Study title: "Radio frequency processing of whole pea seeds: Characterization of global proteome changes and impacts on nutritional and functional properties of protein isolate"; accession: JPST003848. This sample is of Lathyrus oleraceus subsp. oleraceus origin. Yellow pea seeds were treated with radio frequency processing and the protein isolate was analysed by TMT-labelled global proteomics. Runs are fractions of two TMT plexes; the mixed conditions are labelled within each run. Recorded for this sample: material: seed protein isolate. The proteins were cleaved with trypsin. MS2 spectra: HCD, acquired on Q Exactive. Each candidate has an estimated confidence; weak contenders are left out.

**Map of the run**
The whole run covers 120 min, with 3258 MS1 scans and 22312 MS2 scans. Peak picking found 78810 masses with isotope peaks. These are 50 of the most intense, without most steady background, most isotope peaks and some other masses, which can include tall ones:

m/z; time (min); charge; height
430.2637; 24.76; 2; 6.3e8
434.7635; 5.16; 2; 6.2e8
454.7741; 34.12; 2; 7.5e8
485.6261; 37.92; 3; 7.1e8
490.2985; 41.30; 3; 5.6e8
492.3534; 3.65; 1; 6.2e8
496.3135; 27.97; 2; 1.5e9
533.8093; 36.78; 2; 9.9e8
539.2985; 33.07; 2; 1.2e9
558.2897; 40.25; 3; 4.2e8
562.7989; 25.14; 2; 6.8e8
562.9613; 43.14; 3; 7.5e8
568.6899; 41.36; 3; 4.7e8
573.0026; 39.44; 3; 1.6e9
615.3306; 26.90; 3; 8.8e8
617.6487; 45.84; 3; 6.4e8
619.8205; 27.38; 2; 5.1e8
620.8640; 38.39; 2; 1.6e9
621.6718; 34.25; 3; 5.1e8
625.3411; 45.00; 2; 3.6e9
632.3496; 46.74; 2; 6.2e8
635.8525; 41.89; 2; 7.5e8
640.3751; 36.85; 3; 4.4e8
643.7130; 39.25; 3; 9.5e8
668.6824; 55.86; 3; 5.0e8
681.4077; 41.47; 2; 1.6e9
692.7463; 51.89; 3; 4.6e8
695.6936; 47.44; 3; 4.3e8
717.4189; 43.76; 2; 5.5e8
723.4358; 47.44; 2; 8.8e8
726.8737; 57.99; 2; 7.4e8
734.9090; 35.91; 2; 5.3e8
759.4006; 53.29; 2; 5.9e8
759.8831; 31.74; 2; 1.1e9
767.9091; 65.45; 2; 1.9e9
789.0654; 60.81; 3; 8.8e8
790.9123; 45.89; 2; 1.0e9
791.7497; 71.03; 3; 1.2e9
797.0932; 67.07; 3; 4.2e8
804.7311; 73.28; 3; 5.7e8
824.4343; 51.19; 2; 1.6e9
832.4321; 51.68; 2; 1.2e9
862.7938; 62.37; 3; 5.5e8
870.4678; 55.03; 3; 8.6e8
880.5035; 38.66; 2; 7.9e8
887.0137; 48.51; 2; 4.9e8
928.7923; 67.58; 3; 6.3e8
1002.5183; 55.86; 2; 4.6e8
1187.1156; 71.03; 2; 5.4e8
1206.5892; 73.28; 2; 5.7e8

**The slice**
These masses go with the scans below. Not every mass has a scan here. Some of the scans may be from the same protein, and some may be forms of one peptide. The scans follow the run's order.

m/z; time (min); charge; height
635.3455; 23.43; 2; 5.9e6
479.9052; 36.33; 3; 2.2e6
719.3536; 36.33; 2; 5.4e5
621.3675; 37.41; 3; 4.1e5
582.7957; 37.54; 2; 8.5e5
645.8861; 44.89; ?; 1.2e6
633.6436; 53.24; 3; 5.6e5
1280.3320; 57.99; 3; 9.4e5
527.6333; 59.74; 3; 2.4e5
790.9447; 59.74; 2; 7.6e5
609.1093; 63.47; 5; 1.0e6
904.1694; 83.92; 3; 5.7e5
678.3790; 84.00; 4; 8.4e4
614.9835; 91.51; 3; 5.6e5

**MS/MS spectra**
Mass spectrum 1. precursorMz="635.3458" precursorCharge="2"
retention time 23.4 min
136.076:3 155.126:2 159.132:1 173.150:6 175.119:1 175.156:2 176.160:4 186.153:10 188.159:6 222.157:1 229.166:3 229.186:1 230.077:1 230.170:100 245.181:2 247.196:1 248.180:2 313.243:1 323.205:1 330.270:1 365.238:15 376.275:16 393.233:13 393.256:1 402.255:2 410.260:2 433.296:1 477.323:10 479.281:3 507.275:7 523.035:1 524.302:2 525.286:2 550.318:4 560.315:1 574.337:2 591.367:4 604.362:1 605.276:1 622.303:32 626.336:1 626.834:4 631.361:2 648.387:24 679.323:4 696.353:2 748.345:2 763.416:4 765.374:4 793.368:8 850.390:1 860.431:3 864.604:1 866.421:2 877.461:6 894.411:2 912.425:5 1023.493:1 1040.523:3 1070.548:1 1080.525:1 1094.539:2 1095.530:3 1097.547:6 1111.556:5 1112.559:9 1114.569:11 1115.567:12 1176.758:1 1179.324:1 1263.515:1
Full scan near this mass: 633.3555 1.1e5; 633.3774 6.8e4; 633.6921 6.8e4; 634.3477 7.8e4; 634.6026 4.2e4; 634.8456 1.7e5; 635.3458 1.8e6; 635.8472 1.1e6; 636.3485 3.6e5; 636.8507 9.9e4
Peptide call: [TMT6plex]-GYGDGNTK[TMT6plex], tentative; else [TMT6plex]-YGGDGNTK[TMT6plex], tentative
The peaks leave doubt about the order of one residue pair.
Fragment matches for the leading candidate: 136.08 -> imm. Y; 230.08 -> int(GDG); 230.17 -> cleaved tag; 376.28 -> y1; 477.32 -> y2; 479.28 -> a3; 507.28 -> b3; 574.34 -> y3-NH3; 591.37 -> y3; 622.30 -> b4; 626.34 -> prec-H2O++; 626.83 -> prec-NH3++; 631.36 -> y4-NH3; 648.39 -> y4; 679.32 -> b5; 763.42 -> y5; 765.37 -> a6; 793.37 -> b6; 866.42 -> a7; 894.41 -> b7

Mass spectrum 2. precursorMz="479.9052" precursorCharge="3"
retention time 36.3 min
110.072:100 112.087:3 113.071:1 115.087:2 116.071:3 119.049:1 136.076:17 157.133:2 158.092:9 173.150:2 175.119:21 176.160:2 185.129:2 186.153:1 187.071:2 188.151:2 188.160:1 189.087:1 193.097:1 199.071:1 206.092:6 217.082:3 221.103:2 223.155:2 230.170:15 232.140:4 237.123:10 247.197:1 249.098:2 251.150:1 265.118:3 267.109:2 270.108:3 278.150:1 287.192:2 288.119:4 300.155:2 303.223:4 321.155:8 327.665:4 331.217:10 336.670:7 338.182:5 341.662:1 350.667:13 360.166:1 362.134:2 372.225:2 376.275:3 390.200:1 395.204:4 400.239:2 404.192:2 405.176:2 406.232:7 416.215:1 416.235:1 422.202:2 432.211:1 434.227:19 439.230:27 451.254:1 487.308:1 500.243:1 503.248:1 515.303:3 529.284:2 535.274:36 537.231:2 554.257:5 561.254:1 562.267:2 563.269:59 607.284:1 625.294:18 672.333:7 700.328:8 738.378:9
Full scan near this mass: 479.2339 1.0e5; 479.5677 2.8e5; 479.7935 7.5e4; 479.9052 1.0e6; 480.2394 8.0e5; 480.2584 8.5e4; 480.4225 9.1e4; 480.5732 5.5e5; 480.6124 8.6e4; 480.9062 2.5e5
Peptide call: [TMT6plex]-TCEHLADTYR, confident
Fragment matches: 110.07 -> imm. H; 112.09 -> imm. R-NH3; 136.08 -> imm. Y; 157.13 -> int(LA-CO); 158.09 -> y1-NH3; 175.12 -> y1; 185.13 -> int(LA); 187.07 -> int(AD); 189.09 -> int(DT-CO); 199.07 -> int(DT-H2O); 217.08 -> int(DT); 223.16 -> int(HL-CO); 230.17 -> cleaved tag; 237.12 -> int(TY-CO); 249.10 -> int(EH-H2O); 251.15 -> int(HL); 265.12 -> int(TY); 267.11 -> int(EH); 270.11 -> int(ADT-H2O); 288.12 -> int(ADT); 300.16 -> int(LAD); 303.22 -> a1; 321.16 -> y2-NH3; 331.22 -> b1; 338.18 -> y2; 341.66 -> b4-H2O++; 350.67 -> b4++; 406.23 -> a2; 416.22 -> b2-H2O; 422.20 -> y3-NH3; 434.23 -> b2; 439.23 -> y3; 500.24 -> b7++; 535.27 -> a3; 537.23 -> y4-NH3; 554.26 -> y4; 563.27 -> b3; 607.28 -> y5-H2O; 625.29 -> y5; 672.33 -> a4; 700.33 -> b4; 738.38 -> y6

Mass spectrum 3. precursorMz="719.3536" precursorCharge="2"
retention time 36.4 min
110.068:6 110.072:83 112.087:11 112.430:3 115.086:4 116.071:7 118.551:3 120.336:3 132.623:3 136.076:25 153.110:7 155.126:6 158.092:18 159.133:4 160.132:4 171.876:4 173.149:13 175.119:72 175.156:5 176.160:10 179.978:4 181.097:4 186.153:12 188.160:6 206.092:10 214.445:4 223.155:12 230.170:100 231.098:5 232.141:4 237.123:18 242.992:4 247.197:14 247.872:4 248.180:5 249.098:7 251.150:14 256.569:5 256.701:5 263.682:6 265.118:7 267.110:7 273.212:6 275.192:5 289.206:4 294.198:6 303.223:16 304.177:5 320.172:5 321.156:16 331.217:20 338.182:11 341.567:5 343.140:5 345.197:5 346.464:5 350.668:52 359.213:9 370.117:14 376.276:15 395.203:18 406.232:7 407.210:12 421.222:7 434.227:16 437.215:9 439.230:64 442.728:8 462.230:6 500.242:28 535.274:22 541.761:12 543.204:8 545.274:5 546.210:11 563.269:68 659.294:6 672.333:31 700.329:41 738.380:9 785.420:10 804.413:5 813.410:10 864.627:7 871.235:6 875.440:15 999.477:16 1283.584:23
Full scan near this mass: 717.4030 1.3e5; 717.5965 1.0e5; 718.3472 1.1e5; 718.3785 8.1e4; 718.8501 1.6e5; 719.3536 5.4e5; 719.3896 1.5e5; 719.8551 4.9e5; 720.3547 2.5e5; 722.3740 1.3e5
Same neutral mass as scan 2, at another charge and at about the same time. The peaks in common include scan 2's b2, b3, b4, b7++, y1, y2, y3 and y6.
Peptide call: [TMT6plex]-TCEHLADTYR, confident
Fragment matches: 110.07 -> imm. H; 112.09 -> imm. R-NH3; 136.08 -> imm. Y; 158.09 -> y1-NH3; 175.12 -> y1; 223.16 -> int(HL-CO); 230.17 -> cleaved tag; 237.12 -> int(TY-CO); 249.10 -> int(EH-H2O); 251.15 -> int(HL); 265.12 -> int(TY); 267.11 -> int(EH); 303.22 -> a1; 320.17 -> y2-H2O; 321.16 -> y2-NH3; 331.22 -> b1; 338.18 -> y2; 370.12 -> int(CEH); 406.23 -> a2; 407.21 -> b5++; 421.22 -> y3-H2O; 434.23 -> b2; 437.22 -> int(HLAD); 439.23 -> y3; 442.73 -> b6++; 500.24 -> b7++; 535.27 -> a3; 541.76 -> b8-H2O++; 563.27 -> b3; 672.33 -> a4; 700.33 -> b4; 738.38 -> y6; 785.42 -> a5; 813.41 -> b5; 875.44 -> y7; 999.48 -> b7

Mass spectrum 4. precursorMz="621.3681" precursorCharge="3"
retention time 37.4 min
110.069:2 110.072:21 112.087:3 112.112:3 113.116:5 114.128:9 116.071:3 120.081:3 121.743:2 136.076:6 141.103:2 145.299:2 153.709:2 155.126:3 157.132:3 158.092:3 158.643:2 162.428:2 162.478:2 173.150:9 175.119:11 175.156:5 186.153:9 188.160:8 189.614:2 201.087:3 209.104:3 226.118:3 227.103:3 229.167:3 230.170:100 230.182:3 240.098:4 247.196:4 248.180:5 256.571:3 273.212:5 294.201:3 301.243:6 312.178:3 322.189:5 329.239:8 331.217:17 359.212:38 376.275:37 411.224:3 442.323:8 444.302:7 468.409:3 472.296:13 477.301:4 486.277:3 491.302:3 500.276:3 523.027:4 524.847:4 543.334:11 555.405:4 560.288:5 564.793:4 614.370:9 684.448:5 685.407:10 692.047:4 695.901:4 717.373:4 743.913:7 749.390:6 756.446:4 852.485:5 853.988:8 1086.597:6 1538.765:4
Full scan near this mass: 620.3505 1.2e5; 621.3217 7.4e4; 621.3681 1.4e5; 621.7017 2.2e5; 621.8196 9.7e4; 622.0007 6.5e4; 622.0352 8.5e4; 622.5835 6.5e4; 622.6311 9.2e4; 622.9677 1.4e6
Peptide call: [TMT6plex]-EIAAAAK[TMT6plex]EEDK[TMT6plex], confident
Fragment matches: 230.17 -> cleaved tag; 331.22 -> a1; 359.21 -> b1; 376.28 -> y1; 444.30 -> a2; 472.30 -> b2; 491.30 -> y2; 543.33 -> b3; 614.37 -> b4; 685.41 -> b5; 695.90 -> y9++; 743.91 -> b10++; 749.39 -> y4; 756.45 -> b6

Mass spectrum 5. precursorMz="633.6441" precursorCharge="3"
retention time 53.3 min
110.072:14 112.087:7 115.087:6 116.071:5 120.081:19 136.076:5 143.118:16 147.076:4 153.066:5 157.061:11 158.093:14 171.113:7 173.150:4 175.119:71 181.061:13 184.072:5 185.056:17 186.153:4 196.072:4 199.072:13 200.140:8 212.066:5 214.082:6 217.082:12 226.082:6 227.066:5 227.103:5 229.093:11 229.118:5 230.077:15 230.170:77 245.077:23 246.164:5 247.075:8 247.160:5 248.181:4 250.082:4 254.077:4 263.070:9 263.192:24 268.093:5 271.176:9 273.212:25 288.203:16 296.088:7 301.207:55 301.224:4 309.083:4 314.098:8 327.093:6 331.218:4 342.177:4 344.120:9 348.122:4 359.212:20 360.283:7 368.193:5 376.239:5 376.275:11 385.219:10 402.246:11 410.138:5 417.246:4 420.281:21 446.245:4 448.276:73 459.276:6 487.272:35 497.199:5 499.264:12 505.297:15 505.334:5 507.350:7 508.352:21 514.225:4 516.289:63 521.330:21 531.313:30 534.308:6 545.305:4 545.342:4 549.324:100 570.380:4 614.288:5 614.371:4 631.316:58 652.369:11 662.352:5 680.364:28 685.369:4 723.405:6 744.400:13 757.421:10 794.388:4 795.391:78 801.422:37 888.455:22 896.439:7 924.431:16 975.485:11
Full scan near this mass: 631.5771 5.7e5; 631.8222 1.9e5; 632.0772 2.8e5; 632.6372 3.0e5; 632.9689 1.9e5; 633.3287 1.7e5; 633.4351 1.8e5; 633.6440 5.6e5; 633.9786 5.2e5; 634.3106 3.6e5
Peptide call: [TMT6plex]-AFTMDESSGLDNNIR, confident
Fragment matches: 112.09 -> imm. R-NH3; 120.08 -> imm. F; 143.12 -> int(GL-CO); 158.09 -> y1-NH3; 171.11 -> int(GL); 175.12 -> y1; 199.07 -> int(ES-H2O); 217.08 -> int(ES); 227.07 -> int(DE-H2O); 229.09 -> int(NN); 229.12 -> int(LD); 230.08 -> int(DN); 230.17 -> cleaved tag; 245.08 -> int(DE); 247.08 -> int(MD); 271.18 -> y2-NH3; 273.21 -> a1; 288.20 -> y2; 301.21 -> b1; 342.18 -> int(NNI); 344.12 -> int(DNN); 348.12 -> int(TMD); 385.22 -> y3-NH3; 402.25 -> y3; 420.28 -> a2; 448.28 -> b2; 499.26 -> y4-NH3; 516.29 -> y4; 521.33 -> a3; 531.31 -> b3-H2O; 549.32 -> b3; 614.29 -> y5-NH3; 631.32 -> y5; 652.37 -> a4; 662.35 -> b4-H2O; 680.36 -> b4; 744.40 -> y6; 795.39 -> b5; 801.42 -> y7; 888.46 -> y8; 896.44 -> a6; 924.43 -> b6; 975.49 -> y9

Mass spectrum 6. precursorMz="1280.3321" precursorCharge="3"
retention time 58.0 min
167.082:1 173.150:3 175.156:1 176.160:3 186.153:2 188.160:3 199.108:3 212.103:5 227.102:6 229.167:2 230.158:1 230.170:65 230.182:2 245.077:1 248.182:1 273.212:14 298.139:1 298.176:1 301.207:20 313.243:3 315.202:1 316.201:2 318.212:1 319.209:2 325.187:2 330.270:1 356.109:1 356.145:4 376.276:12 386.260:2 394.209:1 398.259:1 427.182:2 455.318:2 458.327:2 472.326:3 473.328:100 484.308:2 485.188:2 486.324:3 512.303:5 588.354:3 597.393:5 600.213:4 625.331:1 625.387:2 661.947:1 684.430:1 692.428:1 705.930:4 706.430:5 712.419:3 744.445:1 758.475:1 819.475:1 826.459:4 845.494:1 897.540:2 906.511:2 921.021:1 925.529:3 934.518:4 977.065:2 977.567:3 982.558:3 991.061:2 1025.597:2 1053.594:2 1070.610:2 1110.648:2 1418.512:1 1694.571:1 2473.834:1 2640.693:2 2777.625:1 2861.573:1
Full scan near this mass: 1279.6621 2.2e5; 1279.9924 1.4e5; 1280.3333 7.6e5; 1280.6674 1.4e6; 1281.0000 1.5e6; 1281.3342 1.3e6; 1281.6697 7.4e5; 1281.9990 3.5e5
Peptide call: [TMT6plex]-APNLSNVGAK[TMT6plex]PESSGIAPEEEDVDETGVDPK[TMT6plex], confident
Fragment matches: 199.11 -> int(PE-CO); 212.10 -> int(PN); 227.10 -> int(PE); 230.17 -> cleaved tag; 245.08 -> int(ED); 273.21 -> a1; 298.14 -> int(APE); 301.21 -> b1; 325.19 -> int(PNL); 356.15 -> int(PEE); 376.28 -> y1; 398.26 -> b2; 427.18 -> int(APEE); 455.32 -> y2-H2O; 473.33 -> y2; 484.31 -> a3; 485.19 -> int(PEEE); 486.32 -> int(GAK[TMT6plex]); 512.30 -> b3; 588.35 -> y3; 597.39 -> a4; 600.21 -> int(PEEED); 625.33 -> int(PNLSNV); 625.39 -> b4; 705.93 -> b10++; 706.43 -> b10++ isotope; 712.42 -> b5; 744.45 -> y5; 826.46 -> b6; 845.49 -> y6; 897.54 -> a7; 925.53 -> b7; 934.52 -> b15++; 982.56 -> b8; 991.06 -> b16++; 1025.60 -> a9; 1053.59 -> b9

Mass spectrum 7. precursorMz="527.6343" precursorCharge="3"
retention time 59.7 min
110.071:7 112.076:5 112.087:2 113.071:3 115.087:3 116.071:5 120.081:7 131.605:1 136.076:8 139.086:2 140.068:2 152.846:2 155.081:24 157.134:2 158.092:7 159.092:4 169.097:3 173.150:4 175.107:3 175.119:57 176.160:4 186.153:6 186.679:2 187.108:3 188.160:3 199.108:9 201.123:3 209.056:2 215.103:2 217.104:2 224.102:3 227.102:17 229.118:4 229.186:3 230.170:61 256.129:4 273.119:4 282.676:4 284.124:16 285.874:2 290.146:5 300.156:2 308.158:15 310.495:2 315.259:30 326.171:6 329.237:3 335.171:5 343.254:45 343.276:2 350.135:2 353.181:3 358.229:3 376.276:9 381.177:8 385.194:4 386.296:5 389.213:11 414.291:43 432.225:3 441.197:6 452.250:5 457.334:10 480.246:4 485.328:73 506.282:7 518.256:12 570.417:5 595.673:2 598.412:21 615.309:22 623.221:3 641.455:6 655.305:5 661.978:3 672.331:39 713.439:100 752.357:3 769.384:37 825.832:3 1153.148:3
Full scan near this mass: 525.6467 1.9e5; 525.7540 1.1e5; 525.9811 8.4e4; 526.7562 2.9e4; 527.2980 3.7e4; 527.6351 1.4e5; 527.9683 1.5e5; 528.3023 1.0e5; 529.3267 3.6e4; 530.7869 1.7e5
Peptide call: [TMT6plex]-LAAIDVPGPEVDR, confident
Fragment matches: 112.09 -> imm. R-NH3; 155.08 -> int(PG); 158.09 -> y1-NH3; 175.12 -> y1; 187.11 -> int(DV-CO); 199.11 -> int(PE-CO); 201.12 -> int(ID-CO); 215.10 -> int(DV); 227.10 -> int(PE); 229.12 -> int(ID); 230.17 -> cleaved tag; 273.12 -> y2-NH3; 284.12 -> int(GPE); 290.15 -> y2; 300.16 -> int(AID); 308.16 -> y5++; 315.26 -> a1; 326.17 -> int(PEV); 343.25 -> b1; 381.18 -> int(PGPE); 385.19 -> y7++; 386.30 -> a2; 389.21 -> y3; 414.29 -> b2; 441.20 -> int(PEVD); 457.33 -> a3; 480.25 -> int(PGPEV); 485.33 -> b3; 518.26 -> y4; 570.42 -> a4; 598.41 -> b4; 615.31 -> y5; 655.31 -> y6-NH3; 672.33 -> y6; 713.44 -> b5; 752.36 -> y7-NH3; 769.38 -> y7

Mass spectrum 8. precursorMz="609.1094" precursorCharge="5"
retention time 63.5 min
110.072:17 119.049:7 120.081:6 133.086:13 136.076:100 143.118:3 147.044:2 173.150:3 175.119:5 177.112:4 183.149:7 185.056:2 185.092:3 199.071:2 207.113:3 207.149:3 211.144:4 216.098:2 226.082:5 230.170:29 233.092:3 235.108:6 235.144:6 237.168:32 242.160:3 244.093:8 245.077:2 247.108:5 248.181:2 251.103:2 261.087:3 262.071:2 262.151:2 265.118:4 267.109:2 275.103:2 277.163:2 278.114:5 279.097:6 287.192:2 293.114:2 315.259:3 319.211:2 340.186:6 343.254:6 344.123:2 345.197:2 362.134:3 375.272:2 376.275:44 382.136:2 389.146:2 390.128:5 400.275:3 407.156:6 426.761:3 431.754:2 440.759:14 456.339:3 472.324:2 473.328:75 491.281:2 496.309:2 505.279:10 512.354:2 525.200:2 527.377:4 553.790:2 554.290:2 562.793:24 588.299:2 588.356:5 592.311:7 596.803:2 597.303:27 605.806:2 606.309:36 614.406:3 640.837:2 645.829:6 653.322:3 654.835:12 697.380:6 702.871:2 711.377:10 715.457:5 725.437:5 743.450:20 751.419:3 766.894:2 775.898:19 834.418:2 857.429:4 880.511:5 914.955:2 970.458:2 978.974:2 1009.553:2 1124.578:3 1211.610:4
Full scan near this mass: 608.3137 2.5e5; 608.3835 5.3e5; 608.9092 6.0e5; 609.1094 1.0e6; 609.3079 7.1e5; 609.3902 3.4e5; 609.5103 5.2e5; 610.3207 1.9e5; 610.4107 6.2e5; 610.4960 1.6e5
Peptide call: none found

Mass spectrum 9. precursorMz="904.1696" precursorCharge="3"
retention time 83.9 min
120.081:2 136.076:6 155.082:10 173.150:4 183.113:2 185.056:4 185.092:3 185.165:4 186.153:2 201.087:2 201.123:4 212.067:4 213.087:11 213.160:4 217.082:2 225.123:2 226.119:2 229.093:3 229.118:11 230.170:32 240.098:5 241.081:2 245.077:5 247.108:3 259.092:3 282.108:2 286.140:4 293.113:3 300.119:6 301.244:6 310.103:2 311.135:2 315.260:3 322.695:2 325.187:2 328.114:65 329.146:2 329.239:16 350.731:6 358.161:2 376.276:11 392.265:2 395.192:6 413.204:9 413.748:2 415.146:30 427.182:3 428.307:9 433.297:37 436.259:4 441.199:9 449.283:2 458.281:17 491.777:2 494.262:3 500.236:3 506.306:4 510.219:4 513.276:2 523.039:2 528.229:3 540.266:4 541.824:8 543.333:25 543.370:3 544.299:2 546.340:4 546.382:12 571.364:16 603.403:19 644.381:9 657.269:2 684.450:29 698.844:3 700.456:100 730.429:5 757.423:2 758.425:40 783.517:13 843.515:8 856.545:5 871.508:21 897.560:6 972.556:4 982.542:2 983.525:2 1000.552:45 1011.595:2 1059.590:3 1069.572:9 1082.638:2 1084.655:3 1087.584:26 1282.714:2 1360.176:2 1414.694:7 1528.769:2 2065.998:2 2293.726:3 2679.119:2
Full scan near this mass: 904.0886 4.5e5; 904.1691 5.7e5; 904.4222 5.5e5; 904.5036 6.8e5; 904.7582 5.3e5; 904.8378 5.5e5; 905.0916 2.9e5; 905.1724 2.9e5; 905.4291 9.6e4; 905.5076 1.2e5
Peptide call: [TMT6plex]-VVDTNLESPDDLVLDGVPGIGK[TMT6plex], confident
Fragment matches: 155.08 -> int(PG); 185.09 -> int(SP); 185.17 -> int(LV-CO); 201.12 -> int(DL-CO); 213.09 -> int(PD); 213.16 -> int(LV); 217.08 -> int(DT); 229.12 -> int(DL); 230.17 -> cleaved tag; 282.11 -> int(SPD-H2O); 286.14 -> int(LDG); 300.12 -> int(SPD); 301.24 -> a1; 325.19 -> int(PGIG); 328.11 -> int(PDD); 329.24 -> b1; 350.73 -> y5++; 376.28 -> y1; 415.15 -> int(SPDD); 428.31 -> b2; 433.30 -> y2; 441.20 -> int(PDDL); 540.27 -> int(PDDLV); 543.33 -> b3; 546.38 -> y3; 603.40 -> y4; 644.38 -> b4; 700.46 -> y5; 730.43 -> a5; 758.43 -> b5; 843.52 -> a6; 856.55 -> y7; 871.51 -> b6; 972.56 -> a7; 982.54 -> b7-H2O; 983.53 -> b7-NH3; 1000.55 -> b7; 1059.59 -> a8; 1069.57 -> b8-H2O; 1084.66 -> y9; 1087.58 -> b8; 1414.69 -> b11

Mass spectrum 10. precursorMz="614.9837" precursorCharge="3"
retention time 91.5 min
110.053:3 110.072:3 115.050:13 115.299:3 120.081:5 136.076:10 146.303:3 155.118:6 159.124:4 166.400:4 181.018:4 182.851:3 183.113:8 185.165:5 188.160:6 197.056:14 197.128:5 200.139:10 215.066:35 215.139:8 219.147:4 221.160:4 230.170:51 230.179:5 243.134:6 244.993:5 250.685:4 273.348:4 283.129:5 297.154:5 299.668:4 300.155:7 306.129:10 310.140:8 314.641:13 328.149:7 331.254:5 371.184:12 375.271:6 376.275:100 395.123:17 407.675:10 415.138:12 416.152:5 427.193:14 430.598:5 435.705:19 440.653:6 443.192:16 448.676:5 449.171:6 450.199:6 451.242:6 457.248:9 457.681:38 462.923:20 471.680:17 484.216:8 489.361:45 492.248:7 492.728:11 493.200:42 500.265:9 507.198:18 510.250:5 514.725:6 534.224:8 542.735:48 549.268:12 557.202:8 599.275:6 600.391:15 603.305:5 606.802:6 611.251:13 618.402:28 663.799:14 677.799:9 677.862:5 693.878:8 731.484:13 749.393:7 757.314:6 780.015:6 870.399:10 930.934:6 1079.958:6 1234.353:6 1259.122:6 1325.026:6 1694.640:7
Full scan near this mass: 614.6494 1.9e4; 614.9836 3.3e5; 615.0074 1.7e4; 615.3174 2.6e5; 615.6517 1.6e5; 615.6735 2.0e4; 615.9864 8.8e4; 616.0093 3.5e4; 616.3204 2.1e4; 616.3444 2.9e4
Peptide call: unknown

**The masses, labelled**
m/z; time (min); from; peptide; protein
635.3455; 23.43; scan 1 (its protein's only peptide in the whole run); [TMT6plex]-GYGDGNTK[TMT6plex] (only a guess); non-specific protein-tyrosine kinase (A0A9D5ADX8), if the peptide is right (rests on one peptide)
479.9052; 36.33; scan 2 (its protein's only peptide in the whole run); [TMT6plex]-TCEHLADTYR; PI39 (or a close relative) (rests on one peptide)
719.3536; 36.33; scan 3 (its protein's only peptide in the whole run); [TMT6plex]-TCEHLADTYR; PI39 (or a close relative) (rests on one peptide)
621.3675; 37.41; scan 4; [TMT6plex]-EIAAAAK[TMT6plex]EEDK[TMT6plex]; peptidylprolyl isomerase (A0A9D4YC02)
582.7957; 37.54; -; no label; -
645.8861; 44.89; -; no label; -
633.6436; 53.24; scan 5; [TMT6plex]-AFTMDESSGLDNNIR; isoamylase (A0A9D4WN97)
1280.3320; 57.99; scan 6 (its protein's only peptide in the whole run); [TMT6plex]-APNLSNVGAK[TMT6plex]PESSGIAPEEEDVDETGVDPK[TMT6plex]; NAC-A/B domain-containing protein (A0A9D4XU61) (rests on one peptide)
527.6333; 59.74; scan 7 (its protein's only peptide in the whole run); [TMT6plex]-LAAIDVPGPEVDR; 3-cyanoalanine hydratase (A0A9D4VSN1) (rests on one peptide)
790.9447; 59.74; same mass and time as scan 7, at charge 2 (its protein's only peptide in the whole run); [TMT6plex]-LAAIDVPGPEVDR; 3-cyanoalanine hydratase (A0A9D4VSN1) (rests on one peptide)
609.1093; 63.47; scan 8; no label; -
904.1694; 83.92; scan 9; [TMT6plex]-VVDTNLESPDDLVLDGVPGIGK[TMT6plex]; isoamylase (A0A9D4WN97)
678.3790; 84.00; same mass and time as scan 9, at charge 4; [TMT6plex]-VVDTNLESPDDLVLDGVPGIGK[TMT6plex]; isoamylase (A0A9D4WN97)
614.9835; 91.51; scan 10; no label; -

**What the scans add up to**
- Scans 5 and 9: 2 peptides of isoamylase (KIW84_051671, A0A9D4WN97). These scans cover residues 266-280 and 748-769 of its 785 residues.